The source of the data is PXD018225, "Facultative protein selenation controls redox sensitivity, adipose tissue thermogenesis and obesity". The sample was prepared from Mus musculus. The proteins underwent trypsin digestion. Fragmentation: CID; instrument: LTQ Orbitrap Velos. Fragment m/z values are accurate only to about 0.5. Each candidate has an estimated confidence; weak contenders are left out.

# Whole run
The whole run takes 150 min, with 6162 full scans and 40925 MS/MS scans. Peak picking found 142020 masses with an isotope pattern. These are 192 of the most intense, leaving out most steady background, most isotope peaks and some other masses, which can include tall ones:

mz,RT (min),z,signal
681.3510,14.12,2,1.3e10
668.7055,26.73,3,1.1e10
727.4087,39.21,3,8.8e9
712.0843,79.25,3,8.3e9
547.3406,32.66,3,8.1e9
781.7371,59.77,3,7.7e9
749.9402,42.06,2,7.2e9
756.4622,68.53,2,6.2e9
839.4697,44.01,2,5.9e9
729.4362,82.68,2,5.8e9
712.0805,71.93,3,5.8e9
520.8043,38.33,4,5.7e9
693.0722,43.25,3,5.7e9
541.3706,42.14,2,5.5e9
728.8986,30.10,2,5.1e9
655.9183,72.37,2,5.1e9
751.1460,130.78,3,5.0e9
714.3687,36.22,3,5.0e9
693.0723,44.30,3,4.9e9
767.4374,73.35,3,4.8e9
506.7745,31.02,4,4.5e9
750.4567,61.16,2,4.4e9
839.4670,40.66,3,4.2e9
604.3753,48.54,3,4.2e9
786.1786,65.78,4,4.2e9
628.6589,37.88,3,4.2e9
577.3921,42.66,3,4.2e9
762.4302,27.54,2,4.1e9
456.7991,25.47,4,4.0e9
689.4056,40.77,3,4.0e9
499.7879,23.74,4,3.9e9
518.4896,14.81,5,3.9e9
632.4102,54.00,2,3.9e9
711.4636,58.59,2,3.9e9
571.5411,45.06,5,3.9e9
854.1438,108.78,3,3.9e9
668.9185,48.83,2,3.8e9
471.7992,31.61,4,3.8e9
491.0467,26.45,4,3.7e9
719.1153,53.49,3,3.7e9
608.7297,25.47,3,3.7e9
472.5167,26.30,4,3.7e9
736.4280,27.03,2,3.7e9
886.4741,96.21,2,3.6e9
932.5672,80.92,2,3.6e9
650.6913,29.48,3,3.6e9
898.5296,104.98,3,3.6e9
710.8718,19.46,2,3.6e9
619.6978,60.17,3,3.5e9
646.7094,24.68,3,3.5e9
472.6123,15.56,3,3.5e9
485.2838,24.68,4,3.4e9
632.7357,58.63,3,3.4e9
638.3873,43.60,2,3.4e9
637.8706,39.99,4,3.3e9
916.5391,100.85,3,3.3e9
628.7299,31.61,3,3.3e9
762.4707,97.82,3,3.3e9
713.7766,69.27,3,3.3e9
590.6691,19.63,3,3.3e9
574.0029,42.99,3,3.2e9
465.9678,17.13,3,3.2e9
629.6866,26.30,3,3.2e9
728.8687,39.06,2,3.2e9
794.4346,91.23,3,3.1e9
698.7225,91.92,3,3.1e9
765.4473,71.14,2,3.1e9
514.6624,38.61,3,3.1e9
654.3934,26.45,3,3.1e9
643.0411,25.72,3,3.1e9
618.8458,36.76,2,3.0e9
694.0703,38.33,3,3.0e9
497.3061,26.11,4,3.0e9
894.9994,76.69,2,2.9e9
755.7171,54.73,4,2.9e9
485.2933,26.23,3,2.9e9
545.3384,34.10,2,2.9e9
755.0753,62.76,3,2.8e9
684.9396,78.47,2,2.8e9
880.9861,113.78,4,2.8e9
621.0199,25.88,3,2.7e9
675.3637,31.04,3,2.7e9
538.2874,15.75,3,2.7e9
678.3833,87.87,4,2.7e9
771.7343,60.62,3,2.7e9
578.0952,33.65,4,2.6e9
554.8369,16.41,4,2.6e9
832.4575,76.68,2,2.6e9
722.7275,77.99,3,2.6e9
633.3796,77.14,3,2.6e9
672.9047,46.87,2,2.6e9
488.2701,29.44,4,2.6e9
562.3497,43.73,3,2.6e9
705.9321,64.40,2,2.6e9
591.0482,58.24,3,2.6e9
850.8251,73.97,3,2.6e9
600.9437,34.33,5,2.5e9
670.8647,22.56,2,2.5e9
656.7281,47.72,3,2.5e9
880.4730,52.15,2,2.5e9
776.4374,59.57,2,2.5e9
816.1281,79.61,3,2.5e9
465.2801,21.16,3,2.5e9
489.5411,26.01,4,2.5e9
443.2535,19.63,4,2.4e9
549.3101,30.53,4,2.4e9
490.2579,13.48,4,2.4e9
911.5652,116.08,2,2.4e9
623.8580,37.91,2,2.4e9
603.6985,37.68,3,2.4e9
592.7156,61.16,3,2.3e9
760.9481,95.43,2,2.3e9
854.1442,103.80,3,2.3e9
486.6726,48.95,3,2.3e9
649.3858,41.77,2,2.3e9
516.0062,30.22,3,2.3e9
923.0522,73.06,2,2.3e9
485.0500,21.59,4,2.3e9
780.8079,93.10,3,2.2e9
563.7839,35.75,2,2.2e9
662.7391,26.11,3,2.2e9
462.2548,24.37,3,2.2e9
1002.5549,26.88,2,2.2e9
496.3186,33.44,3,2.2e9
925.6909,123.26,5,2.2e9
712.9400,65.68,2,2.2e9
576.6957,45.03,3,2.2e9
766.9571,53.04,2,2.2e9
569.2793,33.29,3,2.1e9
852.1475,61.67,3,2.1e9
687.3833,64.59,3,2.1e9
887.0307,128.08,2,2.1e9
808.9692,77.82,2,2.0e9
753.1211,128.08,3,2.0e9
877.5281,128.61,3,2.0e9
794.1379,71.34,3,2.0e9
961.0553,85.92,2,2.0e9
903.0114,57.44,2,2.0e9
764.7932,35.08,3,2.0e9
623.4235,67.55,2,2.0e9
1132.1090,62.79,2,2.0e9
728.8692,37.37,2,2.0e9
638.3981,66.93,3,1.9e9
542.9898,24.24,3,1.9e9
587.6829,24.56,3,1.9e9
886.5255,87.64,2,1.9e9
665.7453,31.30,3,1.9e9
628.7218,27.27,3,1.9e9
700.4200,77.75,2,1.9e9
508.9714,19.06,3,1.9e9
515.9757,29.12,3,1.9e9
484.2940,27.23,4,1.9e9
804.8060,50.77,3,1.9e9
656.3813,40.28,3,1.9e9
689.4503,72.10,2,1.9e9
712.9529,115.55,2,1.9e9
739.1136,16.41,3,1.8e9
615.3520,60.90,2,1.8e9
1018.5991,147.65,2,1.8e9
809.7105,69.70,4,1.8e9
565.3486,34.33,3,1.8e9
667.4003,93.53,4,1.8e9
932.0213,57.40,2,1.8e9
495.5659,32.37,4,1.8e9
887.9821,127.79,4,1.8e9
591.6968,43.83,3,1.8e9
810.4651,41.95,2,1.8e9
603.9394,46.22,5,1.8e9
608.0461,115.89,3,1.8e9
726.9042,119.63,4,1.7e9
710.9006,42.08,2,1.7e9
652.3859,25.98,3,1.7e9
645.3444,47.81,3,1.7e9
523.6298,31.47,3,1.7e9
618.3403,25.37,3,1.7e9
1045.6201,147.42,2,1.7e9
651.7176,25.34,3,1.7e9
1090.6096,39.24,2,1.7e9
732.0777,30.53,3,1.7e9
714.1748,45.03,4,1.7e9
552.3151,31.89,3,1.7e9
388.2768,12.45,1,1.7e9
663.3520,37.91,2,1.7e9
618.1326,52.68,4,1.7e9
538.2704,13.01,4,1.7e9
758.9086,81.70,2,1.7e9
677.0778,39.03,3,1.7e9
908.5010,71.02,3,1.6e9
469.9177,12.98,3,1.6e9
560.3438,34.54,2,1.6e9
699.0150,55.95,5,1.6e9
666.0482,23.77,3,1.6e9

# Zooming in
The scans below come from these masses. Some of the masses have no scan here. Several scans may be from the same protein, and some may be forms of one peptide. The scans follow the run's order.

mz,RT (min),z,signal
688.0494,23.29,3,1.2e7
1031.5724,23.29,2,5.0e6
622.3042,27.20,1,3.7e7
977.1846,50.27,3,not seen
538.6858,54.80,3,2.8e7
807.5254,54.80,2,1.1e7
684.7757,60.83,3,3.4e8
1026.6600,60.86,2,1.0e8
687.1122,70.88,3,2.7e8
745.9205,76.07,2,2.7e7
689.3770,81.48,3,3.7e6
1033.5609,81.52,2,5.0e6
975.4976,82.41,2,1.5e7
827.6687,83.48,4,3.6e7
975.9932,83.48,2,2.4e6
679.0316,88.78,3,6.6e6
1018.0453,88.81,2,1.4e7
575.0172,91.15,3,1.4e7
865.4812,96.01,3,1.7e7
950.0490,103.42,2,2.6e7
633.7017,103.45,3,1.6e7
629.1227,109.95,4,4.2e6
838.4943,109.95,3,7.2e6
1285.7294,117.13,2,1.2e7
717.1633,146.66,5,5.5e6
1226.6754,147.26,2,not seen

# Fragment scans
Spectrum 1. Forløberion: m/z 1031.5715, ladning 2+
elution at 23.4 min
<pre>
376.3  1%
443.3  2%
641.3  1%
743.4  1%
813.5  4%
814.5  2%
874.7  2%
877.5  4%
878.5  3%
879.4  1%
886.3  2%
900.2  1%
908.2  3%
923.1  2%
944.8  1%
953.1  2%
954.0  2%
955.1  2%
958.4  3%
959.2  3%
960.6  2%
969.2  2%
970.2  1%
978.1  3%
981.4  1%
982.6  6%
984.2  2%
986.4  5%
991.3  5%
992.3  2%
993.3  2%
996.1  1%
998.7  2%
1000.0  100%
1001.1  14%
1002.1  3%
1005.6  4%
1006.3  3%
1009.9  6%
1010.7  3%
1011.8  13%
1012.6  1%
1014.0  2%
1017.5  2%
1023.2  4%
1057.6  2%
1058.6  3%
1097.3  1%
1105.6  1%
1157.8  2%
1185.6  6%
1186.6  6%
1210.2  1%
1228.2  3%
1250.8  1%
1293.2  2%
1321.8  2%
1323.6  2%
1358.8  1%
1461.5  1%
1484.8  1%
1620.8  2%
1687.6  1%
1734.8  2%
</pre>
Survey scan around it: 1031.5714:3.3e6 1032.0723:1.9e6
Likeliest peptide: [+229.1629]-VNPTTSEVQPTM[+15.9949]GVK[+229.1629] (fairly high)
Annotation: y6 = 877.5; y7 = 1005.6; b7 = 958.4; b9 = 1185.6; a9 = 1157.8

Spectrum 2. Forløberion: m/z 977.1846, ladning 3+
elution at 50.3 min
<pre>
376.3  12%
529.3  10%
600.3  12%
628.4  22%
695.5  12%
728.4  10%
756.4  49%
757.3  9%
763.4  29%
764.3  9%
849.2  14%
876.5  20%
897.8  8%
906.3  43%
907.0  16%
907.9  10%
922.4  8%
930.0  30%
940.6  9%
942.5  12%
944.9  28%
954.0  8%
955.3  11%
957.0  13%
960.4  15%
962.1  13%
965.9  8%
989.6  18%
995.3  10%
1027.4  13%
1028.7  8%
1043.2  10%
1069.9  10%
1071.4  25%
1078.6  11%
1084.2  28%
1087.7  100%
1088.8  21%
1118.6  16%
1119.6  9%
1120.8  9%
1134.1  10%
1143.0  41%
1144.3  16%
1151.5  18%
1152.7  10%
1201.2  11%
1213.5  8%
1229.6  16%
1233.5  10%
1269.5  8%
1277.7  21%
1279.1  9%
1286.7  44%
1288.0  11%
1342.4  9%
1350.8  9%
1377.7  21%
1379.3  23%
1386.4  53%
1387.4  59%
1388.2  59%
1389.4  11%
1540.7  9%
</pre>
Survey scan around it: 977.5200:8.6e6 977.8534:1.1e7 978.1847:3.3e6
Likeliest peptide: [+229.1629]-QNGVQPSMPTAAERDEILGAMQK[+229.1629] (high)
Annotation: y1 = 376.3; y5 = 763.4; y6 = 876.5; y7 = 989.6; y8 = 1118.6; y9 = 1233.5; y10++ = 695.5; y15++ = 930.0; y18++ = 1087.7; y20++ = 1201.2; y21++ = 1229.6; y22++ = 1286.7; b3 = 529.3; b4 = 628.4; b5 = 756.4; b7 = 940.6; b8 = 1071.4; b13 = 1540.7; b14++ = 849.2; b15++ = 906.3; b17++ = 1027.4; b18++ = 1084.2; b21++ = 1213.5; b7-H2O = 922.4; b16-H2O++ = 962.1; a4 = 600.3; a5 = 728.4; y19++ or b9-NH3 = 1151.5; b22++ or y22-H2O++ = 1277.7; b5 13C = 757.3; y5 13C = 764.3; y8 13C = 1119.6

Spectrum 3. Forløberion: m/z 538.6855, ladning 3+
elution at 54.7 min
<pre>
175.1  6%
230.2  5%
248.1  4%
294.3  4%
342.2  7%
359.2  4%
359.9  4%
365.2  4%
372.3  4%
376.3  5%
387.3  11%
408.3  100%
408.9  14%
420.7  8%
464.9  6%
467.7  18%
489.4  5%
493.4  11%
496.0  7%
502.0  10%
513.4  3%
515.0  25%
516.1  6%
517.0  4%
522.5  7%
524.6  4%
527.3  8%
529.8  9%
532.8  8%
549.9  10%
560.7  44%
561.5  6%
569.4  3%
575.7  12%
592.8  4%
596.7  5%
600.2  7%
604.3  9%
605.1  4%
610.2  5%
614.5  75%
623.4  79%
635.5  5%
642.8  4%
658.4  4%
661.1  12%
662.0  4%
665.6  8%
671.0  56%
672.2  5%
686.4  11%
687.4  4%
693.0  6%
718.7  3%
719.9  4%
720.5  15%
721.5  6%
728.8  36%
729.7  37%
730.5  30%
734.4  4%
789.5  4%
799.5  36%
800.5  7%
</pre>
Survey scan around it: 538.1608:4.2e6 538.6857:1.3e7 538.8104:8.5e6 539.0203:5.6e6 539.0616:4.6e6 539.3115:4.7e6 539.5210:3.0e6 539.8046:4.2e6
Likeliest peptide: [+229.1629]-K[+229.1629]LDIGLELVR (high)
Annotation: y1 = 175.1; y3 = 387.3; y6 = 686.4; y7 = 799.5; b3++ = 408.3; b5++ = 493.4; b6++ = 549.9; b7++ = 614.5; b8++ = 671.0; b9++ = 720.5; precursor-H2O+++ = 532.8; y6 13C = 687.4; y7 13C = 800.5

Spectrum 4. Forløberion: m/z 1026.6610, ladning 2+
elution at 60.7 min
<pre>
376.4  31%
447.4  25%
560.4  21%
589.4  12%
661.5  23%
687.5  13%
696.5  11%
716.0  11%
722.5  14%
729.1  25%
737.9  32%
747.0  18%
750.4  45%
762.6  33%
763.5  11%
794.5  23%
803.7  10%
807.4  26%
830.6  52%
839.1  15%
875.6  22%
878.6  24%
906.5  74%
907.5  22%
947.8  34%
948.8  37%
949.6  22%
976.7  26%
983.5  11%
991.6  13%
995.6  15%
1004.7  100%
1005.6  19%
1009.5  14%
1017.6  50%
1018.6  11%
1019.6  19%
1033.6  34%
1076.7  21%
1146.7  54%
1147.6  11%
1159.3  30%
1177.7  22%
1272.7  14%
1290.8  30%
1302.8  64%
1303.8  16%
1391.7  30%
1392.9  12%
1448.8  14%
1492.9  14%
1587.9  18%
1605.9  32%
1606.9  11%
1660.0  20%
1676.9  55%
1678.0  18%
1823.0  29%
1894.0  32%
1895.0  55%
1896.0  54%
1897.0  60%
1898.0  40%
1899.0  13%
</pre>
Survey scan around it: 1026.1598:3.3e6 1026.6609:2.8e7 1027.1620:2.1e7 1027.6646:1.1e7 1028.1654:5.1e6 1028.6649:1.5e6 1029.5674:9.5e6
Likeliest peptide: [+229.1629]-YK[+229.1629]GVLGTITTLAK[+229.1629] (high)
Annotation: y1 = 376.4; y2 = 447.4; y3 = 560.4; y4 = 661.5; y5 = 762.6; y6 = 875.6; y7 = 976.7; y8 = 1033.6; y9 = 1146.7; y11 = 1302.8; y12 = 1660.0; y12++ = 830.6; b2 = 750.4; b3 = 807.4; b4 = 906.5; b5 = 1019.6; b6 = 1076.7; b7 = 1177.7; b7++ = 589.4; b8 = 1290.8; b9 = 1391.7; b9++ = 696.5; b10 = 1492.9; b10++ = 747.0; b11 = 1605.9; b11++ = 803.7; b12 = 1676.9; b12++ = 839.1; b8-H2O = 1272.7; b11-H2O = 1587.9; a2 = 722.5; a4 = 878.6; a5 = 991.6; precursor-H2O++ = 1017.6; y5 13C = 763.5; b4 13C = 907.5; y9 13C = 1147.6; y11 13C = 1303.8; b9 13C = 1392.9; b11 13C = 1606.9; b12 13C = 1678.0

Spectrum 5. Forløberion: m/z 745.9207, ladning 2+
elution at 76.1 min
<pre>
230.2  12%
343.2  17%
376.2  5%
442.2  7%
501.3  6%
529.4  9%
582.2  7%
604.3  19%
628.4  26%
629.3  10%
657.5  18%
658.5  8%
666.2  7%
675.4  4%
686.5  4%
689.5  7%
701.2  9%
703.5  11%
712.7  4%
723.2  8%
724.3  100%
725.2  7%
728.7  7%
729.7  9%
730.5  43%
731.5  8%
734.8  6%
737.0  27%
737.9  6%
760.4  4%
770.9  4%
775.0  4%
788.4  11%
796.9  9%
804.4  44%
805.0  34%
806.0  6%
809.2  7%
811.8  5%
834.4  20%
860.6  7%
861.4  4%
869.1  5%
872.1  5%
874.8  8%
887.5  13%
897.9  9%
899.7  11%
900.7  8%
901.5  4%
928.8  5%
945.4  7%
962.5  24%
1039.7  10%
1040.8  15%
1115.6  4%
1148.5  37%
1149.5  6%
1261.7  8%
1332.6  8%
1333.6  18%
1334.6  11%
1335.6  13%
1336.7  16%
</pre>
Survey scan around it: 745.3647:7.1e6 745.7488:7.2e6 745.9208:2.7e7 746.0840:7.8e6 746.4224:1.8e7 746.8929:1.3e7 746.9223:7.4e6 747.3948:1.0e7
Likeliest peptide: [+229.1629]-LWQMVC[+125.0477]K[+229.1629] (high)
Annotation: y1 = 376.2; y2 = 604.3; y3 = 703.5; y4 = 834.4; y5 = 962.5; y6 = 1148.5; b1 = 343.2; b2 = 529.4; b3 = 657.5; b4 = 788.4; b5 = 887.5; b6 = 1115.6; y5-NH3 = 945.4; a2 = 501.3; a4 = 760.4; precursor-H2O++ = 737.0; b3 13C = 658.5; y6 13C = 1149.5

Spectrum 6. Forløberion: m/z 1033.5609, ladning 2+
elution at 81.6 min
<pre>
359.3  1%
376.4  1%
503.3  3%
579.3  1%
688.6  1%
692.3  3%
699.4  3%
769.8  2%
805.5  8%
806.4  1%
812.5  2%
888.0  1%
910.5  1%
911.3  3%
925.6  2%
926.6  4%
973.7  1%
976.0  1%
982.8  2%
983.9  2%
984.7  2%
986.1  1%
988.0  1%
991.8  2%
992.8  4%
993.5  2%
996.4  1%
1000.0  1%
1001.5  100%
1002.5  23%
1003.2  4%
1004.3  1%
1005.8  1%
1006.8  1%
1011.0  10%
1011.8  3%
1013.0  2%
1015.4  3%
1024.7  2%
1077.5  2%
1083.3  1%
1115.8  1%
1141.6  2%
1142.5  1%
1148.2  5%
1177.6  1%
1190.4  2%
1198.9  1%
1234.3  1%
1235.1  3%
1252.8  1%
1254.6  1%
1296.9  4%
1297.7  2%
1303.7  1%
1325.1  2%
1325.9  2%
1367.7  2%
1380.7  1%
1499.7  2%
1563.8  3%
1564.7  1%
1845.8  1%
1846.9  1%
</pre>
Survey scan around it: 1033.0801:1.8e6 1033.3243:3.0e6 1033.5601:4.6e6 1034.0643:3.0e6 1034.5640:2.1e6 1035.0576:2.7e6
Likeliest peptide: [+229.1629]-EGSPVLLNC[+125.0477]LM[+15.9949]YK[+229.1629] (fairly high)
Annotation: y6 = 1141.6; y8 = 1367.7; y10 = 1563.8; b3 = 503.3; b5 = 699.4; b6 = 812.5; b7 = 925.6; b10 = 1380.7; y6 13C = 1142.5; y10 13C = 1564.7

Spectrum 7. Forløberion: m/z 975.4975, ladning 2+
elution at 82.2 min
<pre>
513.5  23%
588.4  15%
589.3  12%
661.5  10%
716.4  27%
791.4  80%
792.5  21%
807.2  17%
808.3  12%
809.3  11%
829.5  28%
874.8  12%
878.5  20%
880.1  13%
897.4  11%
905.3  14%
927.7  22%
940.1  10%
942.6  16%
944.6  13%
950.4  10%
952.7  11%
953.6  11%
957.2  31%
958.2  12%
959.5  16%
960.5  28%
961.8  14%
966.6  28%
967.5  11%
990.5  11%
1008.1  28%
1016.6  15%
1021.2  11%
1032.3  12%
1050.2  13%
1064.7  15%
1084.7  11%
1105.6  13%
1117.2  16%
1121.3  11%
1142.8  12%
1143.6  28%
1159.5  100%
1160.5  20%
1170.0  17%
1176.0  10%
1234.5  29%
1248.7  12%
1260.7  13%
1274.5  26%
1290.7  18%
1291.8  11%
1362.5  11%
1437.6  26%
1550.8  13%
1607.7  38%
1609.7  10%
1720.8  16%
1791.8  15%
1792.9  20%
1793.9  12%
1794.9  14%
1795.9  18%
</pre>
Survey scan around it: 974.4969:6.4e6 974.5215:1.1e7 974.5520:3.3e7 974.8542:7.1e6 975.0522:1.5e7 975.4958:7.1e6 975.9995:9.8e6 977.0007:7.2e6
Likeliest peptide: [+229.1629]-IGLYDSVQEYFSSGR (high)
Annotation: y6 = 716.4; y10 = 1159.5; y11 = 1274.5; y12 = 1437.6; y13 = 1550.8; y14 = 1607.7; b3 = 513.5; b5 = 791.4; b6 = 878.5; b8 = 1105.6; b9 = 1234.5; b7-H2O = 959.5; precursor-H2O++ = 966.6; b5 13C = 792.5; y10 13C = 1160.5

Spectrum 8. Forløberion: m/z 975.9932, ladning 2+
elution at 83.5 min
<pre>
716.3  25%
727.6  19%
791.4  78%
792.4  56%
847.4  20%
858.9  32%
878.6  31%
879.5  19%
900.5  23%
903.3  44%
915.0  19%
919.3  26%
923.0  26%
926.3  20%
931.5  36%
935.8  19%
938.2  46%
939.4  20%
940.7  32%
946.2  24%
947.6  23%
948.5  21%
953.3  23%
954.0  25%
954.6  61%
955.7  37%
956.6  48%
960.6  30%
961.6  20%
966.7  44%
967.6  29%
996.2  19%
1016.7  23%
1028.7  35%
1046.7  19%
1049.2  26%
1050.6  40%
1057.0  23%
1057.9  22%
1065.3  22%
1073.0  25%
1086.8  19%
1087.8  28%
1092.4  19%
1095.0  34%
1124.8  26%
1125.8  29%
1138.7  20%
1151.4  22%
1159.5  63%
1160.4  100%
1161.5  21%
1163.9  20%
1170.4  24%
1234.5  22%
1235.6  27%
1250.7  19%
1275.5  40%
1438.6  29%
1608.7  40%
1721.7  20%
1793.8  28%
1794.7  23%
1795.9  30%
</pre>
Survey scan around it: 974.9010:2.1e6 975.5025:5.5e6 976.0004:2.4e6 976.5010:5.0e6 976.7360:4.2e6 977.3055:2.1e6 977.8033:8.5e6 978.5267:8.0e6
Likeliest peptide: unidentified

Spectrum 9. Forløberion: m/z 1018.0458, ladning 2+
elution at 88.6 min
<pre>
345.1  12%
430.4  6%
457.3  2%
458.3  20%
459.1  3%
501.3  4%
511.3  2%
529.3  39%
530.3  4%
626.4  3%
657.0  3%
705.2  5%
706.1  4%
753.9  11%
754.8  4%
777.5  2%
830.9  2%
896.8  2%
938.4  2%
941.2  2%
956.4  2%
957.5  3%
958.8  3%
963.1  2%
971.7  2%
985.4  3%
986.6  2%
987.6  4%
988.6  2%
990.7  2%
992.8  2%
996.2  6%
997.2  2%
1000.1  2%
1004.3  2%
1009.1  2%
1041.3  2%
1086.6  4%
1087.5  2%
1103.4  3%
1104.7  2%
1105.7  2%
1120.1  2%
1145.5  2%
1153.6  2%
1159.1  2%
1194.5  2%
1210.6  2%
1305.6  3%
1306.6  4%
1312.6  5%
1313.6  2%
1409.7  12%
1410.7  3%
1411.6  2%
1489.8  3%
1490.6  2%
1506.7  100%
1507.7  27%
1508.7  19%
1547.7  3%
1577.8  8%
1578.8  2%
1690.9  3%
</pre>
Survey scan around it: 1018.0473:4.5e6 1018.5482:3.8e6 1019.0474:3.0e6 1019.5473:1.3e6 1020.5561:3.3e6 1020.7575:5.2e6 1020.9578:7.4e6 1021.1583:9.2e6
Likeliest peptide: [+229.1629]-DLAPPPEEC[+125.0477]LQLISR (high)
Annotation: y7 = 957.5; y8 = 1086.6; y10 = 1312.6; y10++ = 657.0; y11 = 1409.7; y12 = 1506.7; y12++ = 753.9; y13 = 1577.8; y14 = 1690.9; b1 = 345.1; b2 = 458.3; b3 = 529.3; b4 = 626.4; b9 = 1306.6; b11 = 1547.7; y12-NH3 = 1489.8; b3-H2O = 511.3; a2 = 430.4; a3 = 501.3; b2 13C = 459.1; b3 13C = 530.3; y8 13C = 1087.5; y10 13C = 1313.6; y11 13C = 1410.7; y12-NH3 13C = 1490.6; y12 13C = 1507.7; y13 13C = 1578.8

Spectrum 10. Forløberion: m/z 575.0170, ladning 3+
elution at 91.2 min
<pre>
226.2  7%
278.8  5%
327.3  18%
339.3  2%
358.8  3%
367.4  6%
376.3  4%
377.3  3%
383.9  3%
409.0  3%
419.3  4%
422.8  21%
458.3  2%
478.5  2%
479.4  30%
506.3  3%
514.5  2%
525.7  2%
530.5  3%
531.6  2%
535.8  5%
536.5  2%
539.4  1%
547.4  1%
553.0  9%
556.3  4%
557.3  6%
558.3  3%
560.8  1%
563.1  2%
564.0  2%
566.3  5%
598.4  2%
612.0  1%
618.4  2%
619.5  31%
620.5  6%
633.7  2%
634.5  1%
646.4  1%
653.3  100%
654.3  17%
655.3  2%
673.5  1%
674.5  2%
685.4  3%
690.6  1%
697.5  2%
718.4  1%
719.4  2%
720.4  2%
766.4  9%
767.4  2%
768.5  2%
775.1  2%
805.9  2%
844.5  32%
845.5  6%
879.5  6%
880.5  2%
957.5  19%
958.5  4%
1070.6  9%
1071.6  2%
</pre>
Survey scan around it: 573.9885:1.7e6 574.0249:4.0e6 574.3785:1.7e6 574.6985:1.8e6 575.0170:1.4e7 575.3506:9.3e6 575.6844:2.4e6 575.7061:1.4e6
Likeliest peptide: [+229.1629]-LYLPQLIPHMLR (high)
Annotation: y3 = 419.3; y4 = 556.3; y4++ = 278.8; y5 = 653.3; y5++ = 327.3; y6 = 766.4; y6++ = 383.9; y7 = 879.5; y9++ = 553.0; b2 = 506.3; b3 = 619.5; b5 = 844.5; b5++ = 422.8; b6 = 957.5; b6++ = 479.4; b7 = 1070.6; b7++ = 535.8; b11++ = 775.1; b3 13C = 620.5; y5 13C = 654.3; y6 13C = 767.4; b5 13C = 845.5; y7 13C = 880.5; b6 13C = 958.5; b7 13C = 1071.6

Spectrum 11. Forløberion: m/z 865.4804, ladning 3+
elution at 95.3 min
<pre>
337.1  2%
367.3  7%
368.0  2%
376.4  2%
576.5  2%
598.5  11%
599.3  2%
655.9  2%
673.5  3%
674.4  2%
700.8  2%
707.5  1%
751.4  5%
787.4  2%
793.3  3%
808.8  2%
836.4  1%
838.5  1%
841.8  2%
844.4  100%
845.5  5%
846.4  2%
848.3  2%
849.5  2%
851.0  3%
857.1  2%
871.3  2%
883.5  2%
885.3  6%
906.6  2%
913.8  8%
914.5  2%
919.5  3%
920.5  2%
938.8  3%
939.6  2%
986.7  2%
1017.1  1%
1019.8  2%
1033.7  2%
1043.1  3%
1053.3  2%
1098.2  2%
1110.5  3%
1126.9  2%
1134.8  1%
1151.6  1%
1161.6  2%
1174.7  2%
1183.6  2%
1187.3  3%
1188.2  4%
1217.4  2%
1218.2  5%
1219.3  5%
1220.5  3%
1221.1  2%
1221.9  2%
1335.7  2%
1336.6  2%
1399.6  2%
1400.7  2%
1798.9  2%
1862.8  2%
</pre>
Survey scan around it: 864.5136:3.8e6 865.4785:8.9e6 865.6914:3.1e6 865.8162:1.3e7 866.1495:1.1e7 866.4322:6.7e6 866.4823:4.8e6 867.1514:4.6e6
Likeliest peptide: [+229.1629]-LM[+15.9949]C[+125.0477]PQEIVDYIADK[+229.1629]K[+229.1629] (fairly high)
Annotation: y2++ = 367.3; y4 = 919.5; y6++ = 598.5; y14+++ = 751.4; b9 = 1399.6; b14++ = 1110.5; a4 = 787.4; y4 13C = 920.5; b9 13C = 1400.7

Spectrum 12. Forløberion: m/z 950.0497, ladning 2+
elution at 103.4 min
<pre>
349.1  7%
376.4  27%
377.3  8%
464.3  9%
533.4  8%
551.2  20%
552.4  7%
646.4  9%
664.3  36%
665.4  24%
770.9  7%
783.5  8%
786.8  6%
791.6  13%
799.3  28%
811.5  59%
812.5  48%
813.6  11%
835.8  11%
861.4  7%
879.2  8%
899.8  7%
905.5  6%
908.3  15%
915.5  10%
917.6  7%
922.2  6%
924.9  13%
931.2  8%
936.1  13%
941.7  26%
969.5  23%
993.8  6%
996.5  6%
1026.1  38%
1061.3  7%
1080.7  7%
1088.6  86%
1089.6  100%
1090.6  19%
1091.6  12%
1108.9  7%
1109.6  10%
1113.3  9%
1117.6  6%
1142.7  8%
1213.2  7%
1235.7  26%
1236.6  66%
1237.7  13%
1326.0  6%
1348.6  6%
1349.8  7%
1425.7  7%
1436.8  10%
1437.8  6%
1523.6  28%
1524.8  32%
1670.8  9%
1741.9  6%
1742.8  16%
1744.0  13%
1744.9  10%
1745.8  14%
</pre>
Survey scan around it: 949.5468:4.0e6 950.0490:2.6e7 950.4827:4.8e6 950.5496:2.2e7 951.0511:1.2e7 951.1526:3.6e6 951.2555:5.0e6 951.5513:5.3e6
Likeliest peptide: [+229.1629]-FSSIFPSLNMAVK[+229.1629] (high)
Annotation: y1 = 376.4; y5 = 791.6; y8 = 1088.6; y9 = 1235.7; y10 = 1348.6; b2 = 464.3; b3 = 551.2; b4 = 664.3; b5 = 811.5; b6 = 908.3; b12 = 1523.6; b3-H2O = 533.4; b4-H2O = 646.4; a1 = 349.1; a5 = 783.5; a8 = 1080.7; b3 13C = 552.4; b12 13C = 1524.8

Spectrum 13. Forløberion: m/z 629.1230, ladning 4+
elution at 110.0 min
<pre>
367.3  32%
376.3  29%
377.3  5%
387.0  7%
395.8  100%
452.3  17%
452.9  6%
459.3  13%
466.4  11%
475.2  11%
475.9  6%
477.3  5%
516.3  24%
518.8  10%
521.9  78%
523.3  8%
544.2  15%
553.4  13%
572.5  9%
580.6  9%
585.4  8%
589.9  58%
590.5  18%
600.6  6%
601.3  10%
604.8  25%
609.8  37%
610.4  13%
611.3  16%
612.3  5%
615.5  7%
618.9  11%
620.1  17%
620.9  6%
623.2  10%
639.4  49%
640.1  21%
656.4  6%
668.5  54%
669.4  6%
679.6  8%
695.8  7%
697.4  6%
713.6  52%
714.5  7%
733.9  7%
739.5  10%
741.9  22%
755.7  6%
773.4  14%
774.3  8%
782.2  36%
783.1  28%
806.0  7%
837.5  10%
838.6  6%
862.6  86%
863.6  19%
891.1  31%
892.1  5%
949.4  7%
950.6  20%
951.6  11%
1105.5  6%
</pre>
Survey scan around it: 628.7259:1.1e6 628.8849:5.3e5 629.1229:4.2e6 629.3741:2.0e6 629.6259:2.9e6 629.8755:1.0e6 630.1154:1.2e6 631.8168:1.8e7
Likeliest peptide: [+229.1629]-STAMDTLSSLVFQLGK[+229.1629]K[+229.1629] (high)
Annotation: y1 = 376.3; y2++ = 367.3; y3++ = 395.8; y6++ = 589.9; y7++ = 639.4; y8++ = 695.8; y9++ = 739.5; b4 = 620.1; b7 = 949.4; b8++ = 518.8; b10++ = 618.9; b11++ = 668.5; b12++ = 741.9; b13++ = 806.0; b14++ = 862.6; b15++ = 891.1; y3-NH3 = 773.4; b9-H2O = 1105.5; b9-H2O++ = 553.4; b10-H2O++ = 609.8; y1 13C = 377.3; y3-NH3 13C = 774.3

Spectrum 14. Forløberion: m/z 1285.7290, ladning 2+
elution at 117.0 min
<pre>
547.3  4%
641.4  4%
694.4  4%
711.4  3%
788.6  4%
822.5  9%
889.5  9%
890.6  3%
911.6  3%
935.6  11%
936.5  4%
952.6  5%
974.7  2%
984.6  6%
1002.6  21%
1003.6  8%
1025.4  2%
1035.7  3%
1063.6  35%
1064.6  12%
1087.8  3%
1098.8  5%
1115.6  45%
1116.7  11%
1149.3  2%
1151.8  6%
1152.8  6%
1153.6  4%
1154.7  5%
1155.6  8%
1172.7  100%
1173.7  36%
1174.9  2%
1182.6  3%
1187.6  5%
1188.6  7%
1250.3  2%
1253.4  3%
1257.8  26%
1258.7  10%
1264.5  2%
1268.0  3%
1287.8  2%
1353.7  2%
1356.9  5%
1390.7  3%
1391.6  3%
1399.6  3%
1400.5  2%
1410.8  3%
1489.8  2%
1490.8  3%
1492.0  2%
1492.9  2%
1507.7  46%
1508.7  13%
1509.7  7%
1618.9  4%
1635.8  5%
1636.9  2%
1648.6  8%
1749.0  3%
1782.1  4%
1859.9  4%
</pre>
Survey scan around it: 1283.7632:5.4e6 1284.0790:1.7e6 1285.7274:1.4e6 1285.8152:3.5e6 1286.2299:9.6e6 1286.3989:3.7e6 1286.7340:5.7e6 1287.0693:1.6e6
Likeliest peptide: [+229.1629]-GFLFQLQPGSIQNSISFTK[+229.1629] (high)
Annotation: y4 = 711.4; y6 = 911.6; y7 = 1025.4; y8 = 1153.6; y10 = 1353.7; y11 = 1410.8; y12 = 1507.7; y13 = 1635.8; y14 = 1749.0; b3 = 547.3; b5 = 822.5; b6 = 935.6; b7 = 1063.6; y12-H2O = 1489.8; y12-NH3 = 1490.8; a7 = 1035.7; b6 13C = 936.5; b7 13C = 1064.6; y12-NH3 13C = 1492.0; y12 13C = 1508.7; y13 13C = 1636.9

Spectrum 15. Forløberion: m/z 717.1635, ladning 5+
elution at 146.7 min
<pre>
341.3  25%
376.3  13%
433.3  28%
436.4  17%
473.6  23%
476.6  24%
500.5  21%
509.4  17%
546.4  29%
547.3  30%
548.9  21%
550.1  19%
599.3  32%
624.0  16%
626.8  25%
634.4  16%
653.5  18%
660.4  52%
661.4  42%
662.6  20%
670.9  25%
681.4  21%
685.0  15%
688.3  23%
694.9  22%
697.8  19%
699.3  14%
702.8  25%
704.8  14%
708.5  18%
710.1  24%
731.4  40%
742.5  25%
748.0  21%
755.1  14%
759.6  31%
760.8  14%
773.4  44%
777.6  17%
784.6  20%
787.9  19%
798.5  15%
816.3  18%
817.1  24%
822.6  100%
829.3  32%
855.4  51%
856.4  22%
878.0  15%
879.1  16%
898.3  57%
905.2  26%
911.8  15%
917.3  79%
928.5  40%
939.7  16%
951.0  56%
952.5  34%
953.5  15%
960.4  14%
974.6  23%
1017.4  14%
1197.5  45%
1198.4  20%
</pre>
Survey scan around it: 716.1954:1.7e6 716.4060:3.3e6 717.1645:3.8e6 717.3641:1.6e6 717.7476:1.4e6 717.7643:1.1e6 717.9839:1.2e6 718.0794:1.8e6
Likeliest peptide: unidentified

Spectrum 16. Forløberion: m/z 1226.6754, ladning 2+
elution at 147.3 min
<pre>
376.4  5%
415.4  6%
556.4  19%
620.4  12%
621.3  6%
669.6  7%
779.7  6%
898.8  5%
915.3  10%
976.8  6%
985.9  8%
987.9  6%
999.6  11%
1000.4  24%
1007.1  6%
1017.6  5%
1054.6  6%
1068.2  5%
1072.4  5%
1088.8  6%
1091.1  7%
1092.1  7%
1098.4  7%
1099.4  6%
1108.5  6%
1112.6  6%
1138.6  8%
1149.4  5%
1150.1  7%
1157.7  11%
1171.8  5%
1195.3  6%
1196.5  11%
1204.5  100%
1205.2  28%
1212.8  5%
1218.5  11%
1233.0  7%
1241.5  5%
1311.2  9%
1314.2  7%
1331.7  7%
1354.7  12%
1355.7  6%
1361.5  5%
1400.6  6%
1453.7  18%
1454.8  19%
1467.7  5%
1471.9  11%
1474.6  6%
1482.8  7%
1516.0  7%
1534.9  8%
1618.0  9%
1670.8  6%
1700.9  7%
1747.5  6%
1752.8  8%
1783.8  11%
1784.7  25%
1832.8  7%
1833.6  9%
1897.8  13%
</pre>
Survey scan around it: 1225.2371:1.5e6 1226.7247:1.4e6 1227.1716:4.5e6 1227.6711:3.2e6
Likeliest peptide: [+229.1629]-NVIINC[+125.0477]TELVTYDLMK[+229.1629] (high)
Annotation: y1 = 376.4; y3 = 620.4; y6 = 999.6; y7 = 1098.4; y12 = 1783.8; b3 = 556.4; b7 = 1112.6; b8 = 1241.5; b9 = 1354.7; b10 = 1453.7; b13 = 1832.8; b12-NH3 = 1700.9; a2 = 415.4; precursor-NH3++ = 1218.5; y3 13C = 621.3; y7 13C = 1099.4; b9 13C = 1355.7; b10 13C = 1454.8; b13 13C = 1833.6

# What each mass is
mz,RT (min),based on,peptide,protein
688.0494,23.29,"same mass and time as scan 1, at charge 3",[+229.1629]-VNPTTSEVQPTM[+15.9949]GVK[+229.1629],Ucp1
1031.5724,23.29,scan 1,[+229.1629]-VNPTTSEVQPTM[+15.9949]GVK[+229.1629],Ucp1
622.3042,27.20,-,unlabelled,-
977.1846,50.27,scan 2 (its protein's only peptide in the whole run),[+229.1629]-QNGVQPSMPTAAERDEILGAMQK[+229.1629],Chchd7 (rests on one peptide)
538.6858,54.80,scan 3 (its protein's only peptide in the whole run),[+229.1629]-K[+229.1629]LDIGLELVR,Tdrkh (rests on one peptide)
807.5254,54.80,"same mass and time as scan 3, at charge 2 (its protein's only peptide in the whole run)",[+229.1629]-K[+229.1629]LDIGLELVR,Tdrkh (rests on one peptide)
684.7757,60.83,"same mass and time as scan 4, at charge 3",[+229.1629]-YK[+229.1629]GVLGTITTLAK[+229.1629],Ucp1
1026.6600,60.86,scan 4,[+229.1629]-YK[+229.1629]GVLGTITTLAK[+229.1629],Ucp1
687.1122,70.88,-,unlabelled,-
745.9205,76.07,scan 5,[+229.1629]-LWQMVC[+125.0477]K[+229.1629],Mterf2
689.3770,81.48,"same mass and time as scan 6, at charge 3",[+229.1629]-EGSPVLLNC[+125.0477]LM[+15.9949]YK[+229.1629],Stt3a
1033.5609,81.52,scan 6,[+229.1629]-EGSPVLLNC[+125.0477]LM[+15.9949]YK[+229.1629],Stt3a
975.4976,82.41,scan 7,[+229.1629]-IGLYDSVQEYFSSGR,Ucp1
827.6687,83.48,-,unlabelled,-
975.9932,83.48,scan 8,unlabelled,-
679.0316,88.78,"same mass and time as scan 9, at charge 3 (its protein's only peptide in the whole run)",[+229.1629]-DLAPPPEEC[+125.0477]LQLISR,Nup88 (rests on one peptide)
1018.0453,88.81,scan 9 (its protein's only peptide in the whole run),[+229.1629]-DLAPPPEEC[+125.0477]LQLISR,Nup88 (rests on one peptide)
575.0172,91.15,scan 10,[+229.1629]-LYLPQLIPHMLR,Mtor
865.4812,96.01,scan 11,[+229.1629]-LM[+15.9949]C[+125.0477]PQEIVDYIADK[+229.1629]K[+229.1629],Ndufab1
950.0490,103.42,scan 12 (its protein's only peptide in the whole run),[+229.1629]-FSSIFPSLNMAVK[+229.1629],Bin3 (rests on one peptide)
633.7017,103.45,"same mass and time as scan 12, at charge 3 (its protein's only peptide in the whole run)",[+229.1629]-FSSIFPSLNMAVK[+229.1629],Bin3 (rests on one peptide)
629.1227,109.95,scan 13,[+229.1629]-STAMDTLSSLVFQLGK[+229.1629]K[+229.1629],Mtor
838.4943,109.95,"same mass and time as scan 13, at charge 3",[+229.1629]-STAMDTLSSLVFQLGK[+229.1629]K[+229.1629],Mtor
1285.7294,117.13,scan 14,[+229.1629]-GFLFQLQPGSIQNSISFTK[+229.1629],Mterf2
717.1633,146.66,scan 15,unlabelled,-
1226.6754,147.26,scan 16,[+229.1629]-NVIINC[+125.0477]TELVTYDLMK[+229.1629],Ucp1

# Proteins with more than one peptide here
- Scans 1, 4, 7 and 16: 4 peptides of Mitochondrial brown fat uncoupling protein 1 (Ucp1, P12242). These scans cover residues 2-16, 55-67, 93-107 and 184-199 of its 307 residues.
- Scans 5 and 14: 2 peptides of Transcription termination factor 2, mitochondrial (Mterf2, Q8BKY8). These scans cover residues 118-124 and 253-271 of its 385 residues.
- Scans 10 and 13: 2 peptides of Serine/threonine-protein kinase mTOR (Mtor, Q9JLN9). These scans cover residues 1069-1080 and 1171-1187 of its 2549 residues.